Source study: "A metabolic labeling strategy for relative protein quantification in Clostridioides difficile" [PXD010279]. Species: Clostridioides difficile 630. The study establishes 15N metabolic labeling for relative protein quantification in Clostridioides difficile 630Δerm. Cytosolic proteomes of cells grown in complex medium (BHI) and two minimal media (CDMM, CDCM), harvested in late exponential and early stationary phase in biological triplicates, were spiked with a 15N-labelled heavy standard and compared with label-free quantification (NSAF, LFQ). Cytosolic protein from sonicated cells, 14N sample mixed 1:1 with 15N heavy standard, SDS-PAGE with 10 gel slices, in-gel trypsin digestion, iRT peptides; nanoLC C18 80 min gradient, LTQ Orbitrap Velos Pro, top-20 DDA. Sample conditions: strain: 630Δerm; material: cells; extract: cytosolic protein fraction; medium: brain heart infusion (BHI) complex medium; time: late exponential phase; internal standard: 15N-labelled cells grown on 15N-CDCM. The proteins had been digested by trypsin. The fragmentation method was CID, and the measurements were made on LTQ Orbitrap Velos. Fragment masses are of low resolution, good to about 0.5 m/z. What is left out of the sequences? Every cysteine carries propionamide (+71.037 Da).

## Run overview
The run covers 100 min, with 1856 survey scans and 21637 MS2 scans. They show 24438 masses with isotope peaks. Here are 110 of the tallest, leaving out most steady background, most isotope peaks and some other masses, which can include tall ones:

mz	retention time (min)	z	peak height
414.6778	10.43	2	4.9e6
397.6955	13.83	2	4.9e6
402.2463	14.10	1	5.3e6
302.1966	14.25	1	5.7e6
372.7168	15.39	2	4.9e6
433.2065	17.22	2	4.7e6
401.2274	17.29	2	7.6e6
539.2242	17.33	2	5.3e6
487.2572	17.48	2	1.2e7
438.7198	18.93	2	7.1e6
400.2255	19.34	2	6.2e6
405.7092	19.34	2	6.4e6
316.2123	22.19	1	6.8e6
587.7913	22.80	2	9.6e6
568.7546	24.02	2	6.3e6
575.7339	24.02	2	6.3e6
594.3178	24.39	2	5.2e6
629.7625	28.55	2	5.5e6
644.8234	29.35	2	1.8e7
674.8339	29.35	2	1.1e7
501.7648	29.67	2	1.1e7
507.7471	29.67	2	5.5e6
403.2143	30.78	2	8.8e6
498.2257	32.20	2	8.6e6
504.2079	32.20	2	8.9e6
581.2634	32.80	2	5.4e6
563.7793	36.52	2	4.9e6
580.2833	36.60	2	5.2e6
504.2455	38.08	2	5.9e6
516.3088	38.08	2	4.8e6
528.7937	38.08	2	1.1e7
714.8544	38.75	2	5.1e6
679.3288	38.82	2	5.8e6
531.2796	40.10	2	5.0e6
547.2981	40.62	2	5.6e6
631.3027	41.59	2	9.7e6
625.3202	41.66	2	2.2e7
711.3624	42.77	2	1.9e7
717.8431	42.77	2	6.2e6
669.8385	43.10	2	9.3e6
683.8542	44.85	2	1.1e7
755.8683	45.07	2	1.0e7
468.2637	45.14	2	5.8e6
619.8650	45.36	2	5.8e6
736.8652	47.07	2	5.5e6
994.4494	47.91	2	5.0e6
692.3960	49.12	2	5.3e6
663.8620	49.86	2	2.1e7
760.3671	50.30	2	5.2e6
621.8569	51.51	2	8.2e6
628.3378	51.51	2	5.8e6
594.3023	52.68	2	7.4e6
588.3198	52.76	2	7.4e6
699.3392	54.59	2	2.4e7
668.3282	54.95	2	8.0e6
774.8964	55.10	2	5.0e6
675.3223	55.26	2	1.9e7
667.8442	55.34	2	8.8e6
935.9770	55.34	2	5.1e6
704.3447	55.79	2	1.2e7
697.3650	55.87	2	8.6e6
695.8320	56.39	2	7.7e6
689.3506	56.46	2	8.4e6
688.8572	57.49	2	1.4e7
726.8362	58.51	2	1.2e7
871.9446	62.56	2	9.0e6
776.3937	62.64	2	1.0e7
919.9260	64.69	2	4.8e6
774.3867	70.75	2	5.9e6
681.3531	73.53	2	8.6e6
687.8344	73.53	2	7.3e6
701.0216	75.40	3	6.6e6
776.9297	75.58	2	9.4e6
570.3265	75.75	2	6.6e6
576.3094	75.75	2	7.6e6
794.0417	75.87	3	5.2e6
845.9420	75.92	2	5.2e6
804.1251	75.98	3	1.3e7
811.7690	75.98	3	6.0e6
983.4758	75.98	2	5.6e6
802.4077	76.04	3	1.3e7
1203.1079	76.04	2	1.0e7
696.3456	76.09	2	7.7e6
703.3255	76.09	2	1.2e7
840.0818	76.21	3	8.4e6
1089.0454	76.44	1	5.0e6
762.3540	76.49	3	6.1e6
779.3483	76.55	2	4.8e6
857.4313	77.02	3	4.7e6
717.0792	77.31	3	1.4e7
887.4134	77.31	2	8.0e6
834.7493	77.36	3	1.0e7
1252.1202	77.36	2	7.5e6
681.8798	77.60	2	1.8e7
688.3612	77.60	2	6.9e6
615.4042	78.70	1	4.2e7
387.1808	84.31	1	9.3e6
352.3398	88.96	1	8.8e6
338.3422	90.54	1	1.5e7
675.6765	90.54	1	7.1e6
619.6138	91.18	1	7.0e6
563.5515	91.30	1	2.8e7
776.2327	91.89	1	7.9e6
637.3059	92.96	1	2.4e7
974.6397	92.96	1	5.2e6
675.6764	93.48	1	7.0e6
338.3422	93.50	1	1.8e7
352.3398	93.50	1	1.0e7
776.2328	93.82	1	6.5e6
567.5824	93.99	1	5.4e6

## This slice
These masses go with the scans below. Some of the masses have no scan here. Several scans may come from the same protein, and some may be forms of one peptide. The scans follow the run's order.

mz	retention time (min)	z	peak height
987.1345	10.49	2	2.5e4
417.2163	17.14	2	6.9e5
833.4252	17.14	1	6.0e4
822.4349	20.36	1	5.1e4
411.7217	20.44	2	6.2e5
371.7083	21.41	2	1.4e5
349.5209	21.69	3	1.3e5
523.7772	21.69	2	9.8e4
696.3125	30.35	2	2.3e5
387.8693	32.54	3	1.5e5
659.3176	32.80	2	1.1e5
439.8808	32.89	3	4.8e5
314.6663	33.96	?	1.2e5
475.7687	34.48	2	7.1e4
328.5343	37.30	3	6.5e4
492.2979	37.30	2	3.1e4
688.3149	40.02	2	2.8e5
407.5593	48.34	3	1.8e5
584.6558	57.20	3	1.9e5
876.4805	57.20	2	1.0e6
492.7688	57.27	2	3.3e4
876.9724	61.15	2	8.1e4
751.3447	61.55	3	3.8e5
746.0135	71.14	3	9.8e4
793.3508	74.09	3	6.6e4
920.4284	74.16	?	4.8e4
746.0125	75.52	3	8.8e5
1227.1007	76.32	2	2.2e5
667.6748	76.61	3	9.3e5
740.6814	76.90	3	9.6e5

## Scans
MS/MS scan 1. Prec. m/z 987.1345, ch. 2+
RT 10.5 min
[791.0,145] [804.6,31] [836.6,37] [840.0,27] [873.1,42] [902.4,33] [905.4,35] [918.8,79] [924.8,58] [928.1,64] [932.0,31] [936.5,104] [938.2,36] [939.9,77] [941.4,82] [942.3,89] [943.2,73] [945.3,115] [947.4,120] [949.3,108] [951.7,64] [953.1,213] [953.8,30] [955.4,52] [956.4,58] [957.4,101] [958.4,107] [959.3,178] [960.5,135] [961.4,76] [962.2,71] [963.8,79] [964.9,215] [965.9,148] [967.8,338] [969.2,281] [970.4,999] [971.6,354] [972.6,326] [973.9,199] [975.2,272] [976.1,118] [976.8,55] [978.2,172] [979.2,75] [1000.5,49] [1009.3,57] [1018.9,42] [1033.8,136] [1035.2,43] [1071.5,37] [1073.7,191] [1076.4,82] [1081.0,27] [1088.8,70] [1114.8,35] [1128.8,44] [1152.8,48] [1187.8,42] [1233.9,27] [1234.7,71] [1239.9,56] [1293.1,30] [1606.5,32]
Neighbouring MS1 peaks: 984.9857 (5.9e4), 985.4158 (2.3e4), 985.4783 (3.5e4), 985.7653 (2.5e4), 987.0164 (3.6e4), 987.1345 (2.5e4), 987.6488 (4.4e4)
Candidate: unidentified

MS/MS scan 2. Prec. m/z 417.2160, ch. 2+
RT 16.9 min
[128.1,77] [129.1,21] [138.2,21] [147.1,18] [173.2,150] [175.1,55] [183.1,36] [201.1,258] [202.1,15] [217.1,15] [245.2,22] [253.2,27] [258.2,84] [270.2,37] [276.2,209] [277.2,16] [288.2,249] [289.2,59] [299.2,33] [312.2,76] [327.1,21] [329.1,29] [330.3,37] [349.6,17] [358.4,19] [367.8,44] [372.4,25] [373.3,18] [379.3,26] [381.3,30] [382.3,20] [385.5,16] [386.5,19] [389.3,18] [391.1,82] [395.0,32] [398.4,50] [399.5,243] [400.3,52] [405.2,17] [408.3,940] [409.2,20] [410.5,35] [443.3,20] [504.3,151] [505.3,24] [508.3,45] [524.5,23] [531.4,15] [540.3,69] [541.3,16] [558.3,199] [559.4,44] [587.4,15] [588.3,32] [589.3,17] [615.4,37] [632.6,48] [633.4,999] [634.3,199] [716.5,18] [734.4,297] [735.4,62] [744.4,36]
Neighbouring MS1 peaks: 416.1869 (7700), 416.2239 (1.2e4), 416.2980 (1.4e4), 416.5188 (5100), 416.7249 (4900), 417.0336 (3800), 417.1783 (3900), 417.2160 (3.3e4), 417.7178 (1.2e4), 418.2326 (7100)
Candidate: VTEIDEK, probability 99%
Fragment assignments: 173.2 -> a2, 183.1 -> b2-H2O, 201.1 -> b2, 258.2 -> y2-H2O, 276.2 -> y2, 312.2 -> b3-H2O, 330.3 -> b3, 367.8 -> y6(2+), 391.1 -> y3, 408.3 -> prec-H2O(2+), 443.3 -> b4, 504.3 -> y4, 505.3 -> y4 isotope, 540.3 -> b5-H2O, 541.3 -> b5-H2O isotope, 558.3 -> b5, 559.4 -> b5 isotope, 615.4 -> y5-H2O, 633.4 -> y5, 634.3 -> y5 isotope, 734.4 -> y6, 735.4 -> y6 isotope

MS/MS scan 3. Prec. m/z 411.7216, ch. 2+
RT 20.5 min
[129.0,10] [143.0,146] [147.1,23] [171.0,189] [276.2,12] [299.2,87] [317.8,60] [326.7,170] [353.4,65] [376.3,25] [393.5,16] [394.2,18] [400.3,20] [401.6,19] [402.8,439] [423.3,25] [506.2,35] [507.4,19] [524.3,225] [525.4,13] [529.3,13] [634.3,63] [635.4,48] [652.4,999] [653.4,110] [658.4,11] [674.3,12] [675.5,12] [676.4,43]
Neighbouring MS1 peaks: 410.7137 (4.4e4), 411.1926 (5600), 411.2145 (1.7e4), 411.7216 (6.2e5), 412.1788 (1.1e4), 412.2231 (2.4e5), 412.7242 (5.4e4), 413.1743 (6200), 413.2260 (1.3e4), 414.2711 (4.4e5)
Candidate: AVQTFEK, probability 99%
Fragment assignments: 143.0 -> a2, 147.1 -> y1, 171.0 -> b2, 276.2 -> y2, 299.2 -> b3, 317.8 -> y5-H2O(2+), 326.7 -> y5(2+), 376.3 -> y6(2+), 400.3 -> b4, 402.8 -> prec-H2O(2+), 423.3 -> y3, 506.2 -> y4-H2O, 524.3 -> y4, 525.4 -> y4 isotope, 529.3 -> b5-H2O, 634.3 -> y5-H2O, 652.4 -> y5, 653.4 -> y5 isotope, 676.4 -> b6

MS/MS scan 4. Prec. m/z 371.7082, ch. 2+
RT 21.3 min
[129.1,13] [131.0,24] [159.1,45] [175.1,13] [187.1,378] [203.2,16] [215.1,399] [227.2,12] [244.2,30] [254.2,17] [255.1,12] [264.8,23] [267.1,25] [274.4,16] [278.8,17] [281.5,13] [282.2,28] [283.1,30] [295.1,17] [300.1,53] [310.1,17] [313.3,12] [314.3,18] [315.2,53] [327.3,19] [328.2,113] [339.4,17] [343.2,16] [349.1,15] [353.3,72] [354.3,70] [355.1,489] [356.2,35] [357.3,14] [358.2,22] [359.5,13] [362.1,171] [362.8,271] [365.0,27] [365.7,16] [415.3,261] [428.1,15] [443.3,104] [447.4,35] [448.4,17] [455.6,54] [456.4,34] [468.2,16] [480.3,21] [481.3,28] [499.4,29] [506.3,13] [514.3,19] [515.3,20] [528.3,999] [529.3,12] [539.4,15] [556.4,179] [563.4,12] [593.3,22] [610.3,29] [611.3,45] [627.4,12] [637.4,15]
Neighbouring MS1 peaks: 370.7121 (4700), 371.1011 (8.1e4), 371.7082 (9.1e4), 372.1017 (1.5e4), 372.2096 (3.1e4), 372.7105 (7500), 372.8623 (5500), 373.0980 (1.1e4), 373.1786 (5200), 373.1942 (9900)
Candidate: DVIGPGGK, probability 70%; or another sequence or form, probability 30%
Fragment assignments: 187.1 -> a2, 215.1 -> b2, 244.2 -> y3-NH3, 264.8 -> y6(2+), 300.1 -> a3, 328.2 -> b3, 358.2 -> y4, 362.8 -> prec-H2O(2+), 415.3 -> y5, 528.3 -> y6, 529.3 -> y6 isotope, 610.3 -> y7-NH3

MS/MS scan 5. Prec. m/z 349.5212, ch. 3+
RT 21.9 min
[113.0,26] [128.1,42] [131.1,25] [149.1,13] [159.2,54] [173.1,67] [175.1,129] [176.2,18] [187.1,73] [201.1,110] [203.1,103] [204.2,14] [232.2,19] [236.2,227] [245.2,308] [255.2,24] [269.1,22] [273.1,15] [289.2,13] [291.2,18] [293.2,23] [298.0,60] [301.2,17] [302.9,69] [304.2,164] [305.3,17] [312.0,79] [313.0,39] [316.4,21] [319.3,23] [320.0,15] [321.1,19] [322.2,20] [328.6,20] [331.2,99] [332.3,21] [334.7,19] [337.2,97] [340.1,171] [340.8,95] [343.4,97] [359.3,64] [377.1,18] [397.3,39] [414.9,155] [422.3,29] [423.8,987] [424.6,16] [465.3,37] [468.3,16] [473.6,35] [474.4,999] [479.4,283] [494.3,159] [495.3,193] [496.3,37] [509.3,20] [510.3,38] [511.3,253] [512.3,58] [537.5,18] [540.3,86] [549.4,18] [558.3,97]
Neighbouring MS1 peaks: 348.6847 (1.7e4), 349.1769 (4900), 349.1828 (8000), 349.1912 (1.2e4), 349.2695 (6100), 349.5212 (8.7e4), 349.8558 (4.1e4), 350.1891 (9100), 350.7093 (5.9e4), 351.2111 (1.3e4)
Against scan 2, this peptide measures about 213.12 Da heavier. Recurring here: scan 2's b2 and b5. Moved by the same mass, divided by the ion's charge: scan 2's y6(2+) to 474.4 (y8(2+) here).
Candidate: VTEIDEKGR, probability 99%
Fragment assignments: 173.1 -> a2, 175.1 -> y1, 201.1 -> b2, 236.2 -> y4-H2O(2+), 245.2 -> y4(2+), 359.3 -> y6(2+), 414.9 -> y7-H2O(2+), 423.8 -> y7(2+), 474.4 -> y8(2+), 540.3 -> b5-H2O, 558.3 -> b5

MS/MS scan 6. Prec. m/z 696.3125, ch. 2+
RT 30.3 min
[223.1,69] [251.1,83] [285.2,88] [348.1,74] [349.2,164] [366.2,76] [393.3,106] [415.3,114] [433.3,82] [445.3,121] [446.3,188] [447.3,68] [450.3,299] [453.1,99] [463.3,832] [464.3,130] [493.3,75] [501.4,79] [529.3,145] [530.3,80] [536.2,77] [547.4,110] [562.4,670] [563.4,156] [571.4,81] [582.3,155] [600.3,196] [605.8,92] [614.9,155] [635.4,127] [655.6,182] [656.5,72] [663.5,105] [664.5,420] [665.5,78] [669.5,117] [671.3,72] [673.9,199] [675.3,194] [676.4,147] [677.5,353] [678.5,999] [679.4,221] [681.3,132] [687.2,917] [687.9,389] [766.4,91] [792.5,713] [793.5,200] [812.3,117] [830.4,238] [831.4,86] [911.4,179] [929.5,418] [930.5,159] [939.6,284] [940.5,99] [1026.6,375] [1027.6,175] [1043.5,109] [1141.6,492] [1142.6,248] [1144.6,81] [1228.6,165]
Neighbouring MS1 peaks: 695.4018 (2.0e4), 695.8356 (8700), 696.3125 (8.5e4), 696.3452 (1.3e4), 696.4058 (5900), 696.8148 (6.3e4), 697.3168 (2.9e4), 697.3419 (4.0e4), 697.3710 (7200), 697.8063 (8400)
Candidate: YSDSM[+15.9949]VMVNTTK, probability 99%
Fragment assignments: 223.1 -> a2, 251.1 -> b2, 348.1 -> b3-H2O, 349.2 -> y3, 366.2 -> b3, 445.3 -> y4-H2O, 446.3 -> y4-NH3, 447.3 -> y4-NH3 isotope, 453.1 -> b4, 463.3 -> y4, 464.3 -> y4 isotope, 562.4 -> y5, 563.4 -> y5 isotope, 571.4 -> y10(2+), 582.3 -> b5-H2O, 600.3 -> b5, 614.9 -> y11(2+), 671.3 -> a6, 681.3 -> b6-H2O, 687.2 -> prec-H2O(2+), 792.5 -> y7, 793.5 -> y7 isotope, 812.3 -> b7-H2O, 830.4 -> b7, 831.4 -> b7 isotope, 911.4 -> b8-H2O, 929.5 -> b8, 930.5 -> b8 isotope, 939.6 -> y8, 940.5 -> y8 isotope, 1026.6 -> y9, 1027.6 -> y9 isotope, 1043.5 -> b9, 1141.6 -> y10, 1142.6 -> y10 isotope, 1144.6 -> b10, 1228.6 -> y11

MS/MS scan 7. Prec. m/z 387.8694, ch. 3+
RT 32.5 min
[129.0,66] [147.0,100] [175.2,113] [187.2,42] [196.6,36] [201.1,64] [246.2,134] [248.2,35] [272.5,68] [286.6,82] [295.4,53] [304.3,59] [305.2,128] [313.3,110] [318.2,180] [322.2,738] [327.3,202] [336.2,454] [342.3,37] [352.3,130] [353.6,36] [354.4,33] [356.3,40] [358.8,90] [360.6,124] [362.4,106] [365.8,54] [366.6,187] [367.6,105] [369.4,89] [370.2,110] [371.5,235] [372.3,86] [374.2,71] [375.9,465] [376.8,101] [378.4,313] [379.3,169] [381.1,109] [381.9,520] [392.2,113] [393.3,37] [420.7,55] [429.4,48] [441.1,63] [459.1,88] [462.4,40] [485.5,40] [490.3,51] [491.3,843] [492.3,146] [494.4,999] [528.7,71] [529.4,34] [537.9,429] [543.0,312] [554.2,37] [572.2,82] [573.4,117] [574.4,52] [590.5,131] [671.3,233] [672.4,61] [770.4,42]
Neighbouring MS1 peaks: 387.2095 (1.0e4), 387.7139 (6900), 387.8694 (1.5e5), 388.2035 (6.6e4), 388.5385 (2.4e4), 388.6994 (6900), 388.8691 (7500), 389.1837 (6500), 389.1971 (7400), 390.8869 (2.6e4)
Candidate: SSM[+15.9949]HLVVSGTK, probability 99%
Fragment assignments: 147.0 -> y1 or a2, 175.2 -> b2, 246.2 -> y5(2+), 248.2 -> y2, 286.6 -> b5(2+), 305.2 -> y3, 322.2 -> b3, 327.3 -> b6-H2O(2+), 336.2 -> b6(2+), 352.3 -> y7(2+), 374.2 -> y4-H2O, 381.9 -> prec-H2O(3+), 392.2 -> y4, 393.3 -> y4 isotope, 429.4 -> b8(2+), 441.1 -> b4-H2O, 459.1 -> b4, 491.3 -> y5, 492.3 -> y5 isotope, 494.4 -> y9(2+), 537.9 -> y10(2+), 572.2 -> b5, 573.4 -> y6-NH3, 574.4 -> y6-NH3 isotope, 590.5 -> y6, 671.3 -> b6, 672.4 -> b6 isotope, 770.4 -> b7

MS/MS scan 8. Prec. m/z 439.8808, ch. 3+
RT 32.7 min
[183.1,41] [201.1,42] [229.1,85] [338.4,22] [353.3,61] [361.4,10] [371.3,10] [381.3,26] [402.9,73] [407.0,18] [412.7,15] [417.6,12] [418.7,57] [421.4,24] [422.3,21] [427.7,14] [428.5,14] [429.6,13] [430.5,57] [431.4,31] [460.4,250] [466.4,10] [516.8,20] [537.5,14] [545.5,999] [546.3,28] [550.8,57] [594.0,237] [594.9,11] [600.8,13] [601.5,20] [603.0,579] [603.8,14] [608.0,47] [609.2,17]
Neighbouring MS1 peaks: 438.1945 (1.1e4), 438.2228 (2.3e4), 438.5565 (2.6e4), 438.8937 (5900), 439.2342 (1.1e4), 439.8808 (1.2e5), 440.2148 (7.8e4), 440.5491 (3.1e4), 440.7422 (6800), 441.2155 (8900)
Candidate: LDGLDEEENKR, probability 99%
Fragment assignments: 201.1 -> a2, 229.1 -> b2, 338.4 -> y5(2+), 402.9 -> y6(2+), 460.4 -> y7(2+), 516.8 -> y8(2+), 545.5 -> y9(2+), 594.0 -> y10-H2O(2+), 603.0 -> y10(2+)

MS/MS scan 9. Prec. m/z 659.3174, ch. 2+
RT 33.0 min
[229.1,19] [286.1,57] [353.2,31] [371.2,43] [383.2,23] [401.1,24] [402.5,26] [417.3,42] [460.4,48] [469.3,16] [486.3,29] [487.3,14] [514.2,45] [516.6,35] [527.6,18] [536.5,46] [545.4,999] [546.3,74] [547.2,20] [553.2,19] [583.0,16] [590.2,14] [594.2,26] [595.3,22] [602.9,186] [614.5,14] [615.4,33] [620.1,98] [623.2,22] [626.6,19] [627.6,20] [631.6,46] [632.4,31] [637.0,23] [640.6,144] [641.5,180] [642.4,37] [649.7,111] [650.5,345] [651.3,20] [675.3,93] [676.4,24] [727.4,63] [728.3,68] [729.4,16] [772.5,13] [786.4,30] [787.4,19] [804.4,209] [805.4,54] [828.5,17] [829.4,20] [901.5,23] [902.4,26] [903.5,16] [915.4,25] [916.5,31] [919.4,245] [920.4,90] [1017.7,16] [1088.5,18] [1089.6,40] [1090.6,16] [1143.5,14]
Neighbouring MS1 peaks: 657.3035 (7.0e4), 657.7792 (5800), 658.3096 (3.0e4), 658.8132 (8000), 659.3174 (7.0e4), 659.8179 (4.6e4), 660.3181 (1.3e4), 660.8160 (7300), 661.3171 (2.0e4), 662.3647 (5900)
Same neutral mass as scan 8, in a different charge state and at about the same time. Shared peaks include scan 8's y7(2+), y9(2+) and y10(2+).
Candidate: LDGLDEEENKR, probability 99%
Fragment assignments: 286.1 -> b3, 371.2 -> a4, 417.3 -> y3, 460.4 -> y7(2+), 486.3 -> a5, 514.2 -> b5, 545.4 -> y9(2+), 546.3 -> y4, 547.2 -> y4 isotope, 602.9 -> y10(2+), 615.4 -> a6, 650.5 -> prec-H2O(2+), 675.3 -> y5, 676.4 -> y5 isotope, 786.4 -> y6-H2O, 804.4 -> y6, 805.4 -> y6 isotope, 902.4 -> y7-NH3, 903.5 -> y7-NH3 isotope, 919.4 -> y7, 920.4 -> y7 isotope, 1089.6 -> y9, 1090.6 -> y9 isotope, 1143.5 -> b10

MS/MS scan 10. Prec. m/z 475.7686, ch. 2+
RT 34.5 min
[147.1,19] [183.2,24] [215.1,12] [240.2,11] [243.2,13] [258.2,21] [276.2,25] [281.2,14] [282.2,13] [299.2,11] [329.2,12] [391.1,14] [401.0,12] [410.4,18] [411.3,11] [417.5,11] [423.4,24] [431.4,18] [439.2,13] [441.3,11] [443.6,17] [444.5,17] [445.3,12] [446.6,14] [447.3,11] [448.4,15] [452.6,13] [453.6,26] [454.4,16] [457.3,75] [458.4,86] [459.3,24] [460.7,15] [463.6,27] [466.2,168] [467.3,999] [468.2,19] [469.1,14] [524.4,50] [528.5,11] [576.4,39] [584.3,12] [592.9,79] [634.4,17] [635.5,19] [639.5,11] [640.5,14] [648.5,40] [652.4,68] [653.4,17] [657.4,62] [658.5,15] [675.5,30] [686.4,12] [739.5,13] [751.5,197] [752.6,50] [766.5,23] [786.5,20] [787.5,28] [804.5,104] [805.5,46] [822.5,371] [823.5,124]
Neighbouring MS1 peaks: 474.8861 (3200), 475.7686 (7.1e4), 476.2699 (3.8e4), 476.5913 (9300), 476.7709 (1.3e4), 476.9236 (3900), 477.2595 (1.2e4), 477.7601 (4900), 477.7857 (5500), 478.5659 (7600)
Against scan 3, the neutral mass is about 128.09 Da heavier. Shared peaks include that scan's y2, y3, y4 and y5. Shifted by that mass: scan 3's b6 to 804.5 (b7 here).
Candidate: KAVQTFEK, probability 99%
Fragment assignments: 183.2 -> b2-NH3, 258.2 -> y2-H2O, 276.2 -> y2, 423.4 -> y3, 524.4 -> y4, 652.4 -> y5, 653.4 -> y5 isotope, 657.4 -> b6-H2O, 675.5 -> b6, 751.5 -> y6, 752.6 -> y6 isotope, 786.5 -> b7-H2O, 787.5 -> b7-NH3, 804.5 -> b7, 822.5 -> y7, 823.5 -> y7 isotope

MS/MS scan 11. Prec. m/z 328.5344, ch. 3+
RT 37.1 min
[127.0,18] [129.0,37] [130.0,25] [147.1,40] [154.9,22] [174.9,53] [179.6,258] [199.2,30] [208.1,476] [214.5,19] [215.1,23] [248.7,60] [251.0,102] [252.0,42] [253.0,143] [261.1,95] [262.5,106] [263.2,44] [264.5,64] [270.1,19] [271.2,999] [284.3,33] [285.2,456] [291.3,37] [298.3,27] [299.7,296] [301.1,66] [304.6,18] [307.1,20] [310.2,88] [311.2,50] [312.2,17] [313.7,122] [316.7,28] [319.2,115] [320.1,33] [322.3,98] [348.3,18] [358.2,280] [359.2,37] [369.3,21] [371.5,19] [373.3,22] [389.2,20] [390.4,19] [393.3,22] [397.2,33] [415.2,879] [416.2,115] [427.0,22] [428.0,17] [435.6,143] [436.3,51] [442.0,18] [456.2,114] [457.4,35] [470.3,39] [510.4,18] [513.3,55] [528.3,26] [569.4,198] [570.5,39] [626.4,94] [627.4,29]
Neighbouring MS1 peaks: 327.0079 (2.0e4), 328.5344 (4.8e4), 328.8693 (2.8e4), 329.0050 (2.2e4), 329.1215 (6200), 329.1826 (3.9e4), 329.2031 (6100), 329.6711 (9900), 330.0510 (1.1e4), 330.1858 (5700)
Candidate: IKDVIGPGGK, probability 99%
Fragment assignments: 147.1 -> y1, 179.6 -> y4(2+) or b3(2+), 208.1 -> y5(2+), 261.1 -> y3, 285.2 -> b5(2+), 313.7 -> b6(2+), 358.2 -> y4, 359.2 -> y4 isotope, 415.2 -> y5, 416.2 -> y5 isotope, 435.6 -> y9(2+), 456.2 -> b4, 457.4 -> b4 isotope, 528.3 -> y6, 569.4 -> b5, 570.5 -> b5 isotope, 626.4 -> b6

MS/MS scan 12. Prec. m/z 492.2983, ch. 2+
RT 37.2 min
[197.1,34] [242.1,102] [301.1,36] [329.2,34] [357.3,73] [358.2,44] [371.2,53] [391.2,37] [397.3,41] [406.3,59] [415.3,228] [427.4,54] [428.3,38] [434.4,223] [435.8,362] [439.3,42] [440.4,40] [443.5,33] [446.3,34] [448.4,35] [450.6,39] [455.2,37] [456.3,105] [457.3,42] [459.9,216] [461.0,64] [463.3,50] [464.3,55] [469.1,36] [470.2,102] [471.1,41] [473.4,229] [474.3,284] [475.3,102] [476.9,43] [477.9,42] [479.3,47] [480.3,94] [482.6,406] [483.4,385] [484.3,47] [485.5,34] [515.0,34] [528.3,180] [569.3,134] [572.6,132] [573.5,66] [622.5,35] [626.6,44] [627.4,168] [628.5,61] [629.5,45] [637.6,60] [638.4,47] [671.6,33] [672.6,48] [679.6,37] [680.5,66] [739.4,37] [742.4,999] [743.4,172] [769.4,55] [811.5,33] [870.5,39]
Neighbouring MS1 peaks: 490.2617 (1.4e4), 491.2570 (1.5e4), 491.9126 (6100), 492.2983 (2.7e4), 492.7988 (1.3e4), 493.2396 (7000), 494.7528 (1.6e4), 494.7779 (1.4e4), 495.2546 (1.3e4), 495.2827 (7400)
The same neutral mass as scan 11, in a different charge state and at about the same time. Shared peaks include that scan's b4, b5, y4, y5, y6 and y9(2+).
Candidate: IKDVIGPGGK, probability 99%
Fragment assignments: 242.1 -> b2, 329.2 -> a3, 357.3 -> b3, 358.2 -> y4, 397.3 -> y5-H2O, 415.3 -> y5, 435.8 -> y9(2+), 439.3 -> b4-NH3, 456.3 -> b4, 457.3 -> b4 isotope, 528.3 -> y6, 569.3 -> b5, 627.4 -> y7, 628.5 -> y7 isotope, 742.4 -> y8, 743.4 -> y8 isotope, 870.5 -> y9

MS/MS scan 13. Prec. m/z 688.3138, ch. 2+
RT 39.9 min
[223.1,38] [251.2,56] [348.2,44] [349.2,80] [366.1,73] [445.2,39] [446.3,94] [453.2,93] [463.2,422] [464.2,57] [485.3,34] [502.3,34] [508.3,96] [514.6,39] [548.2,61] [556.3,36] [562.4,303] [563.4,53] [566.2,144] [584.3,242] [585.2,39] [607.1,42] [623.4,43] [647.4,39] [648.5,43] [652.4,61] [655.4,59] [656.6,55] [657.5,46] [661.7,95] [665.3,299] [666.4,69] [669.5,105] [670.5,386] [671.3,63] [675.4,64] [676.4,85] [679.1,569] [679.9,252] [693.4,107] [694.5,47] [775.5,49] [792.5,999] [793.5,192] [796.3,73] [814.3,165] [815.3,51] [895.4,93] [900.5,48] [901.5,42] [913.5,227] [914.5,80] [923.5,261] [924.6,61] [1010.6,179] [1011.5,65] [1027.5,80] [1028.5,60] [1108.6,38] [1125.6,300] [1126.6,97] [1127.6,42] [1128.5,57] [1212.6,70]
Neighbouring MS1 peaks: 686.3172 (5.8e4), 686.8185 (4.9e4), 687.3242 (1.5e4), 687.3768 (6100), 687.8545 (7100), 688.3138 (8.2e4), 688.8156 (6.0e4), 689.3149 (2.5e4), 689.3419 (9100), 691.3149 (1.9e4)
Against scan 6, the neutral mass is about 16.00 Da lighter. The peaks in common include that scan's b2, b3, b4, y3, y4, y5 and y7. Shifted by that mass: scan 6's b5 to 584.3, b7 to 814.3, b8 to 913.5, b9 to 1027.5, b10 to 1128.5.
Candidate: YSDSMVMVNTTK, probability 99%
Fragment assignments: 223.1 -> a2, 251.2 -> b2, 348.2 -> b3-H2O, 349.2 -> y3, 366.1 -> b3, 445.2 -> y4-H2O, 446.3 -> y4-NH3, 453.2 -> b4, 463.2 -> y4, 464.2 -> y4 isotope, 556.3 -> a5, 562.4 -> y5, 566.2 -> b5-H2O, 584.3 -> b5, 585.2 -> b5 isotope, 655.4 -> a6, 665.3 -> b6-H2O, 666.4 -> b6-H2O isotope, 675.4 -> y6-H2O, 676.4 -> y6-NH3, 679.1 -> prec-H2O(2+), 693.4 -> y6, 694.5 -> y6 isotope, 775.5 -> y7-NH3, 792.5 -> y7, 793.5 -> y7 isotope, 796.3 -> b7-H2O, 814.3 -> b7, 815.3 -> b7 isotope, 895.4 -> b8-H2O, 913.5 -> b8, 914.5 -> b8 isotope, 923.5 -> y8, 924.6 -> y8 isotope, 1010.6 -> y9, 1011.5 -> y9 isotope, 1027.5 -> b9, 1028.5 -> b9 isotope, 1108.6 -> y10-NH3, 1125.6 -> y10, 1126.6 -> y10 isotope, 1128.5 -> b10

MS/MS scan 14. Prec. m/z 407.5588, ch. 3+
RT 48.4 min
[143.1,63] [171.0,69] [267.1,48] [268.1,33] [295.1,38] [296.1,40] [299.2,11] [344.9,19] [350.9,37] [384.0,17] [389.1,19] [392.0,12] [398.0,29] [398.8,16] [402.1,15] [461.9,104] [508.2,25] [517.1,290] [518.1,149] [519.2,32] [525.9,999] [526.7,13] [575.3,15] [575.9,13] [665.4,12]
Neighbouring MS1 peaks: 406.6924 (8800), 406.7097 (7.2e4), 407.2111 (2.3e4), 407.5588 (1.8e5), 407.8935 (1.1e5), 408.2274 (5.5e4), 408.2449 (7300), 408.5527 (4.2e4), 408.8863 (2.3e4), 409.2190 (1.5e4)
Candidate: AVQTFEKLER, probability 90%
Fragment assignments: 143.1 -> a2, 171.0 -> b2, 350.9 -> y8(3+), 461.9 -> y7(2+), 517.1 -> y8-H2O(2+) or y8-NH3(2+), 525.9 -> y8(2+)

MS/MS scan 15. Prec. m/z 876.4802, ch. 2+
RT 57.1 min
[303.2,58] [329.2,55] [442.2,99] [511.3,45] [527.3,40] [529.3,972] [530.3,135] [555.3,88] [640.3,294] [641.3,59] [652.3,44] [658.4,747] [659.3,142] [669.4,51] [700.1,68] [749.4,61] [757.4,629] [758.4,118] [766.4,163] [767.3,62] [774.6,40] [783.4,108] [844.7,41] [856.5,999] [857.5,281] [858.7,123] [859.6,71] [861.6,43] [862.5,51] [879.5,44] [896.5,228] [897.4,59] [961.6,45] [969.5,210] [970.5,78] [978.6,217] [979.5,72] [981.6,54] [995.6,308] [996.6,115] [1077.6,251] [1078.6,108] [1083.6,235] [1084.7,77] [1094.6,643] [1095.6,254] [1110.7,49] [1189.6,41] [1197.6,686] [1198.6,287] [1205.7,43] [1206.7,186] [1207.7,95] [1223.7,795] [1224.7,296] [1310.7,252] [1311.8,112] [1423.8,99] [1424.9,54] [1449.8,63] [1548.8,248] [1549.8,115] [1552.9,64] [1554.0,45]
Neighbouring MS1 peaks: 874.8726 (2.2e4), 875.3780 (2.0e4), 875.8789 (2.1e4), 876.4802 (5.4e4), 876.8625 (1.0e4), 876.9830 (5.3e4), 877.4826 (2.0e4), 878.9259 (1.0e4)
Candidate: AQELINNIVVEPEVGK, probability 99%
Fragment assignments: 303.2 -> y3, 329.2 -> b3, 442.2 -> b4, 511.3 -> y5-H2O, 527.3 -> a5, 529.3 -> y5, 530.3 -> y5 isotope, 555.3 -> b5, 640.3 -> y6-H2O, 652.3 -> b6-NH3, 658.4 -> y6, 659.3 -> y6 isotope, 669.4 -> b6, 757.4 -> y7, 758.4 -> y7 isotope, 766.4 -> b7-NH3, 767.3 -> b7-NH3 isotope, 783.4 -> b7, 856.5 -> y8, 857.5 -> y8 isotope, 879.5 -> b8-NH3, 896.5 -> b8, 897.4 -> b8 isotope, 969.5 -> y9, 970.5 -> y9 isotope, 978.6 -> b9-NH3, 979.5 -> b9-NH3 isotope, 995.6 -> b9, 996.6 -> b9 isotope, 1077.6 -> b10-NH3, 1078.6 -> b10-NH3 isotope, 1083.6 -> y10, 1084.7 -> y10 isotope, 1094.6 -> b10, 1095.6 -> b10 isotope, 1197.6 -> y11, 1198.6 -> y11 isotope, 1205.7 -> b11-H2O, 1206.7 -> b11-NH3, 1207.7 -> b11-NH3 isotope, 1223.7 -> b11, 1224.7 -> b11 isotope, 1310.7 -> y12, 1311.8 -> y12 isotope, 1423.8 -> y13, 1424.9 -> y13 isotope, 1449.8 -> b13, 1548.8 -> b14, 1549.8 -> b14 isotope, 1552.9 -> y14, 1554.0 -> y14 isotope

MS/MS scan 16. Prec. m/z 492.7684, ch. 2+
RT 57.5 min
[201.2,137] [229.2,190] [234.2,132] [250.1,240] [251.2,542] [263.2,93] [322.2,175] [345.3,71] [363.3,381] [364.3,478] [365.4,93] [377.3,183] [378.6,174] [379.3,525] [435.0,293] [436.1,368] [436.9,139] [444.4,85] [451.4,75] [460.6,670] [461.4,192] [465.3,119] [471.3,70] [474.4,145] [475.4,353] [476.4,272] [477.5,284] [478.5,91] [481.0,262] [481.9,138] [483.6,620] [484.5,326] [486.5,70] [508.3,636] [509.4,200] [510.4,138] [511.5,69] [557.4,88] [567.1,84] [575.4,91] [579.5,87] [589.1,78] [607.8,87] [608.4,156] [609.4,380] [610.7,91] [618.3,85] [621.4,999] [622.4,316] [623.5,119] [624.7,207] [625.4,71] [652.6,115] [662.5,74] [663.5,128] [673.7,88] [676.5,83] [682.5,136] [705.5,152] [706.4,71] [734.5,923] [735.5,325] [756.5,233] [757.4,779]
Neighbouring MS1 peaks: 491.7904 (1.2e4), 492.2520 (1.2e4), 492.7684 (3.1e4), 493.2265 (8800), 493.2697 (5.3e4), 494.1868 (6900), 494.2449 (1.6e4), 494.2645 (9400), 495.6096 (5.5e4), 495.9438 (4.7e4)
Candidate: IHILGEM[+15.9949]R, probability 99%
Fragment assignments: 251.2 -> b2, 322.2 -> y2, 364.3 -> b3, 365.4 -> b3 isotope, 451.4 -> y3, 477.5 -> b4, 478.5 -> b4 isotope, 483.6 -> prec-H2O(2+), 508.3 -> y4, 509.4 -> y4 isotope, 621.4 -> y5, 622.4 -> y5 isotope, 663.5 -> b6, 734.5 -> y6, 735.5 -> y6 isotope

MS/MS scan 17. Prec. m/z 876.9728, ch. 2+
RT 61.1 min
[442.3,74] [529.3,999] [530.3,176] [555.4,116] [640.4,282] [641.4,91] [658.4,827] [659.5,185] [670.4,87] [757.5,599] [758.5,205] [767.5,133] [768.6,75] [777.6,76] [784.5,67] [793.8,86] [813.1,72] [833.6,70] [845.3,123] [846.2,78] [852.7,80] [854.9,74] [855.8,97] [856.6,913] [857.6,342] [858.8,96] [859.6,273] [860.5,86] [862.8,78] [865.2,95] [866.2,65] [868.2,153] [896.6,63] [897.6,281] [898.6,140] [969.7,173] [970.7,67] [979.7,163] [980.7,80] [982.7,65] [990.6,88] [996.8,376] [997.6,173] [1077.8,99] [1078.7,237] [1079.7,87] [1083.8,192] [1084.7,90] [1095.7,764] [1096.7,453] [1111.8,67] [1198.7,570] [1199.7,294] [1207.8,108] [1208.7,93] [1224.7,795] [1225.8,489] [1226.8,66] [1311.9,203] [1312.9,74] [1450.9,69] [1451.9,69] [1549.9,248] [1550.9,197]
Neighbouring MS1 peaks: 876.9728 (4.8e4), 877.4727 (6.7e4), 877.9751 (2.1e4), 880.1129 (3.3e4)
Compared with scan 15, this peptide measures about 0.99 Da heavier. The peaks in common include scan 15's b4, b5, y5, y6, y7, y8, y9 and y10.
Candidate: AQELIN[+0.9840]NIVVEPEVGK, probability 85%; or AQELINN[+0.9840]IVVEPEVGK, probability 10%
Fragment assignments, taking the likeliest candidate: 442.3 -> b4, 529.3 -> y5, 530.3 -> y5 isotope, 555.4 -> b5, 640.4 -> y6-H2O, 641.4 -> y6-H2O isotope, 658.4 -> y6, 659.5 -> y6 isotope, 670.4 -> b6, 757.5 -> y7, 758.5 -> y7 isotope, 767.5 -> b7-NH3, 768.6 -> b7-NH3 isotope, 777.6 -> y14(2+), 784.5 -> b7, 856.6 -> y8, 857.6 -> y8 isotope, 868.2 -> prec-H2O(2+), 897.6 -> b8, 898.6 -> b8 isotope, 969.7 -> y9, 970.7 -> y9 isotope, 979.7 -> b9-NH3, 980.7 -> b9-NH3 isotope, 996.8 -> b9, 997.6 -> b9 isotope, 1077.8 -> b10-H2O, 1078.7 -> b10-NH3, 1079.7 -> b10-NH3 isotope, 1083.8 -> y10, 1084.7 -> y10 isotope, 1095.7 -> b10, 1096.7 -> b10 isotope, 1198.7 -> y11, 1199.7 -> y11 isotope, 1207.8 -> b11-NH3, 1208.7 -> b11-NH3 isotope, 1224.7 -> b11, 1225.8 -> b11 isotope, 1311.9 -> y12, 1312.9 -> y12 isotope, 1450.9 -> b13, 1451.9 -> b13 isotope, 1549.9 -> b14, 1550.9 -> b14 isotope

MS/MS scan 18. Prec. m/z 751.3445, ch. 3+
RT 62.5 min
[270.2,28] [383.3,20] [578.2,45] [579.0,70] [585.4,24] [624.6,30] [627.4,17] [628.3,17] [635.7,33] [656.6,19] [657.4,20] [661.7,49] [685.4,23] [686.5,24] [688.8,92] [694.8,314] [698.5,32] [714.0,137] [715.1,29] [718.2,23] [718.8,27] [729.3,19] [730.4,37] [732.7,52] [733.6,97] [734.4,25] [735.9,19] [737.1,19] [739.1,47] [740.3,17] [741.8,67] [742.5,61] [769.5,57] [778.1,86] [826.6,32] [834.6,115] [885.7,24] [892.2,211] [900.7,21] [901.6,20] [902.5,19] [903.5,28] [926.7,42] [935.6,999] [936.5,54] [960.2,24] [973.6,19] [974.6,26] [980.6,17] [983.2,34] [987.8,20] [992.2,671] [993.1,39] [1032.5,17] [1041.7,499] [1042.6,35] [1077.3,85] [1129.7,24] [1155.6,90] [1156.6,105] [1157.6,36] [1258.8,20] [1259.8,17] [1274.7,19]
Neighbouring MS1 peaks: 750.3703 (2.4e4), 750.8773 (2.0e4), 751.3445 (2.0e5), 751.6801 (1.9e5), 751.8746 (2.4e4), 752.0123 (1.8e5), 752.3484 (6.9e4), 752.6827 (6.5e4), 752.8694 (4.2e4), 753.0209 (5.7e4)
Candidate: VAVLSDIQGM[+15.9949]EDHLGDM[+15.9949]DFK, probability 98%
Fragment assignments: 270.2 -> b3, 585.4 -> b6, 685.4 -> y11(2+), 688.8 -> y18-H2O(3+), 694.8 -> y18(3+), 698.5 -> b7, 714.0 -> y12(2+), 778.1 -> y13(2+), 826.6 -> b8, 834.6 -> y14(2+), 892.2 -> y15(2+), 935.6 -> y16(2+), 992.2 -> y17(2+), 1041.7 -> y18(2+), 1077.3 -> y19(2+)

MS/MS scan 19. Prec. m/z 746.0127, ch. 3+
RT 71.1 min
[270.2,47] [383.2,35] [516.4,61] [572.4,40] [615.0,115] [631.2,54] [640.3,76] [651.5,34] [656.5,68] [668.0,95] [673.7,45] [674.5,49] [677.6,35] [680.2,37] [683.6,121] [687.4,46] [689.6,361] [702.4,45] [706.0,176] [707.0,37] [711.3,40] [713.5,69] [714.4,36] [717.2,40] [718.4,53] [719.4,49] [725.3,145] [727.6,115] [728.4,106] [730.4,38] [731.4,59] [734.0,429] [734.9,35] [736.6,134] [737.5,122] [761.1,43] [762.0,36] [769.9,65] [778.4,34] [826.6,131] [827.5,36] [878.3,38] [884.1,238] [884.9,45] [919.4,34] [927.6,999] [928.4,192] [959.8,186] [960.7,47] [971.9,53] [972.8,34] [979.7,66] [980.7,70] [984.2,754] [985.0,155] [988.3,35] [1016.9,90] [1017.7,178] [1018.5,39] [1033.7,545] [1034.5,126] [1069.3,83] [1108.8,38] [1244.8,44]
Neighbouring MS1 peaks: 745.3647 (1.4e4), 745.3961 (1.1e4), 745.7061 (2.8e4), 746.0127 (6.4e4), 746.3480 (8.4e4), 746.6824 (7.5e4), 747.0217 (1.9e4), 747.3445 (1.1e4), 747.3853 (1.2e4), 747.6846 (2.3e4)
Relative to scan 18, this peptide measures about 16.00 Da lighter. Recurring here: scan 18's b3. Shifted by that mass, divided by the ion's charge: that scan's y11(2+) to 677.6, y12(2+) to 706.0, y13(2+) to 769.9, y15(2+) to 884.1, y16(2+) to 927.6.
Candidate: VAVLSDIQGMEDHLGDM[+15.9949]DFK, probability 90%; or VAVLSDIQGM[+15.9949]EDHLGDMDFK, probability 5%
Fragment assignments, taking the likeliest candidate: 270.2 -> b3, 383.2 -> b4, 572.4 -> b11(2+), 677.6 -> y11(2+), 683.6 -> y18-H2O(3+) or y18-NH3(3+), 689.6 -> y18(3+) or b13-H2O(2+), 706.0 -> y12(2+), 711.3 -> y6-NH3, 769.9 -> y13(2+), 826.6 -> b8 or y14(2+), 884.1 -> y15(2+), 927.6 -> y16(2+), 971.9 -> b18(2+), 984.2 -> y17(2+), 1033.7 -> y18(2+), 1069.3 -> y19(2+)

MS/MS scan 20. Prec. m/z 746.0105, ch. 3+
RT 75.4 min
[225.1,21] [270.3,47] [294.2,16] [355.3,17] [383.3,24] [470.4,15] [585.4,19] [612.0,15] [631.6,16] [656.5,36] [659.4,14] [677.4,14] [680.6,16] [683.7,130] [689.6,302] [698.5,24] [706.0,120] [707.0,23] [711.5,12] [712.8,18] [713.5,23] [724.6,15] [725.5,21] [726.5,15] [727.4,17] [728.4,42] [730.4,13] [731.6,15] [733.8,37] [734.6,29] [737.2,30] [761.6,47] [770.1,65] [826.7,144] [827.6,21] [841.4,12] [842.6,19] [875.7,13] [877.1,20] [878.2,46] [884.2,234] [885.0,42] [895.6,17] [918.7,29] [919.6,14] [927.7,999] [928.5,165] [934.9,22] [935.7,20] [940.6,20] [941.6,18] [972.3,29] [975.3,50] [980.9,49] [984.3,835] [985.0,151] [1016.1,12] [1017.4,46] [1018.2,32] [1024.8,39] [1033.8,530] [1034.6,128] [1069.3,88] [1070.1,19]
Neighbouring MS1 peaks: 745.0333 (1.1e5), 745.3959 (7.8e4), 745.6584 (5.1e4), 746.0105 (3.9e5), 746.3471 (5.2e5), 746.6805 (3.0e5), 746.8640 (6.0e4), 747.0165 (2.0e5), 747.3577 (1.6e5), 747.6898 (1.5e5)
Same precursor as scan 19, but 4 min later. Recurring here: that scan's b18(2+), y12(2+), y13(2+), y15(2+), y16(2+), y17(2+), y18(2+) and y19(2+).
Candidate: VAVLSDIQGMEDHLGDM[+15.9949]DFK, probability 95%
Fragment assignments: 270.3 -> b3, 383.3 -> b4, 689.6 -> y18(3+) or b13-H2O(2+), 706.0 -> y12(2+), 728.4 -> y6, 770.1 -> y13(2+), 826.7 -> y14(2+) or b8, 884.2 -> y15(2+), 927.7 -> y16(2+), 972.3 -> b18(2+), 984.3 -> y17(2+), 1033.8 -> y18(2+), 1069.3 -> y19(2+)

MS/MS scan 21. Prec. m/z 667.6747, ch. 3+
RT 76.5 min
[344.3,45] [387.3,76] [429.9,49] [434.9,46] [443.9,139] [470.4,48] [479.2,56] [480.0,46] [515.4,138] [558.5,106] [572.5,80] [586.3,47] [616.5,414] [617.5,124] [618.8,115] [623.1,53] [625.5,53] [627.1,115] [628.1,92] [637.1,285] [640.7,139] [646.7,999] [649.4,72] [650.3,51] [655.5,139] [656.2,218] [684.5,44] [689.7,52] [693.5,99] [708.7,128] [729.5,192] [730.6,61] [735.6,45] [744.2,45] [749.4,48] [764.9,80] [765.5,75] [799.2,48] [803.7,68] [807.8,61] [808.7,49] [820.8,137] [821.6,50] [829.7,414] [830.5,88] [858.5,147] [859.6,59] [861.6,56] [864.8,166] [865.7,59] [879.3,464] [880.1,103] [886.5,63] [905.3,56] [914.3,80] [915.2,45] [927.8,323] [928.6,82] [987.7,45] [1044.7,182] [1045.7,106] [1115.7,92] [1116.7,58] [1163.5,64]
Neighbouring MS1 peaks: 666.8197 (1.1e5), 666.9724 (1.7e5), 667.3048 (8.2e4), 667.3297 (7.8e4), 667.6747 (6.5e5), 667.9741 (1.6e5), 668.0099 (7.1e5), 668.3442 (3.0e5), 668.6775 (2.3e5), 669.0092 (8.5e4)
Candidate: M[+15.9949]PVELYHAGEEITQLVR, probability 99%
Fragment assignments: 344.3 -> b3, 387.3 -> y3, 429.9 -> y7(2+), 443.9 -> b7(2+), 515.4 -> y4, 558.5 -> y10(2+), 572.5 -> b10(2+), 616.5 -> y5, 617.5 -> y5 isotope, 627.1 -> y11(2+), 637.1 -> b11(2+), 693.5 -> b12(2+), 708.7 -> y12(2+), 729.5 -> y6, 730.6 -> y6 isotope, 749.4 -> b6, 764.9 -> y13(2+), 829.7 -> y14(2+), 858.5 -> y7, 859.6 -> y7 isotope, 864.8 -> b15(2+), 879.3 -> y15(2+), 886.5 -> b7, 914.3 -> b16(2+), 927.8 -> y16(2+), 987.7 -> y8, 1044.7 -> y9, 1045.7 -> y9 isotope, 1115.7 -> y10, 1116.7 -> y10 isotope

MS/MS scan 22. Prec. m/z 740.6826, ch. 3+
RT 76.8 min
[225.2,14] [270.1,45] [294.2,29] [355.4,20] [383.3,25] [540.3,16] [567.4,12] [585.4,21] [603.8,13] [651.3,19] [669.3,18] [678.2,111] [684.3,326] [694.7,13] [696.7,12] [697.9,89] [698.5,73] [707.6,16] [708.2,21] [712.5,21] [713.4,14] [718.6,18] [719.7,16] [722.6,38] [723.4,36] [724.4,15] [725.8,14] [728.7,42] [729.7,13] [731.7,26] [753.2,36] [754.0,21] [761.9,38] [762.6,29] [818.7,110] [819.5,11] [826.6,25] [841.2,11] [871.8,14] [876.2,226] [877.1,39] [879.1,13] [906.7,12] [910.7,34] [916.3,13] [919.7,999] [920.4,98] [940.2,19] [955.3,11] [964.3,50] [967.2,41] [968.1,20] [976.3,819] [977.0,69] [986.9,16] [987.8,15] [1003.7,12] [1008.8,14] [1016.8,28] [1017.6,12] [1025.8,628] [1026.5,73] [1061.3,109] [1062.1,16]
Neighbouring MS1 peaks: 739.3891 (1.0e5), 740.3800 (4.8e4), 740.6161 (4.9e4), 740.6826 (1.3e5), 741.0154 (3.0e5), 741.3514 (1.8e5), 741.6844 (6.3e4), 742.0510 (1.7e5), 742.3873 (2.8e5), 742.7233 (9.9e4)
Compared with scan 20, this peptide measures about 15.98 Da lighter. The peaks in common include that scan's b3 and b4. Shifted by that mass, divided by the ion's charge: scan 20's b18(2+) to 964.3, y6 to 712.5, y12(2+) to 697.9, y13(2+) to 761.9, y15(2+) to 876.2.
Candidate: VAVLSDIQGMEDHLGDMDFK, probability 99%
Fragment assignments: 270.1 -> b3, 294.2 -> y2, 383.3 -> b4, 585.4 -> b6, 678.2 -> y18-H2O(3+), 684.3 -> y18(3+), 697.9 -> y12(2+), 712.5 -> y6, 761.9 -> y13(2+), 818.7 -> y14(2+), 826.6 -> b8, 876.2 -> y15(2+), 919.7 -> y16(2+), 964.3 -> b18(2+), 976.3 -> y17(2+), 1025.8 -> y18(2+), 1061.3 -> y19(2+)

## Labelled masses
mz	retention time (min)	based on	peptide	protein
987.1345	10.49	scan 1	not assigned	-
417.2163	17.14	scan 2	VTEIDEK	pnp
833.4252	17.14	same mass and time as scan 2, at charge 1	VTEIDEK	pnp
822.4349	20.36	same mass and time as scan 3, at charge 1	AVQTFEK	pnp
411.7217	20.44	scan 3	AVQTFEK	pnp
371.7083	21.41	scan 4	DVIGPGGK (uncertain)	pnp, if the peptide is right
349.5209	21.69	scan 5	VTEIDEKGR	pnp
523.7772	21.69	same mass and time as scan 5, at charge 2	VTEIDEKGR	pnp
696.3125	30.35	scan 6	YSDSM[+15.9949]VMVNTTK	pnp
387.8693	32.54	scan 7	SSM[+15.9949]HLVVSGTK	pnp
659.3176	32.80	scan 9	LDGLDEEENKR	pnp
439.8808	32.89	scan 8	LDGLDEEENKR	pnp
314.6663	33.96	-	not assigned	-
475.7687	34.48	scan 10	KAVQTFEK	pnp
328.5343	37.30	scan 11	IKDVIGPGGK	pnp
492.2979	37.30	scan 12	IKDVIGPGGK	pnp
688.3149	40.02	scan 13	YSDSMVMVNTTK	pnp
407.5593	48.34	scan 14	AVQTFEKLER	pnp
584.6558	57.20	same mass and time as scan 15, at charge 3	AQELINNIVVEPEVGK	pnp
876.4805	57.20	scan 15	AQELINNIVVEPEVGK	pnp
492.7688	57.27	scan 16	IHILGEM[+15.9949]R	pnp
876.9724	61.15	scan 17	AQELIN[+0.9840]NIVVEPEVGK (site uncertain)	pnp
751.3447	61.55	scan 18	VAVLSDIQGM[+15.9949]EDHLGDM[+15.9949]DFK	pnp
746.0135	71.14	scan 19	VAVLSDIQGMEDHLGDM[+15.9949]DFK (site uncertain)	pnp
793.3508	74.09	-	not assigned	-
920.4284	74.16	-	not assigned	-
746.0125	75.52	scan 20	VAVLSDIQGMEDHLGDM[+15.9949]DFK	pnp
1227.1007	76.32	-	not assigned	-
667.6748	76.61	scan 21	M[+15.9949]PVELYHAGEEITQLVR	pnp
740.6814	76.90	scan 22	VAVLSDIQGMEDHLGDMDFK	pnp

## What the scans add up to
- Scans 2, 3, 5, 6, 7, 8, 9, 10, 11, 12, 13, 14, 15, 16, 17, 18, 19, 20, 21 and 22: 13 peptides of Polyribonucleotide nucleotidyltransferase (pnp, Q18BI4). These scans cover residues 35-46, 173-183, 231-247, 256-266, 367-377, 477-496, 533-540, 567-576, 610-625 and 678-686 of its 703 residues. Scan 4 may belong here too.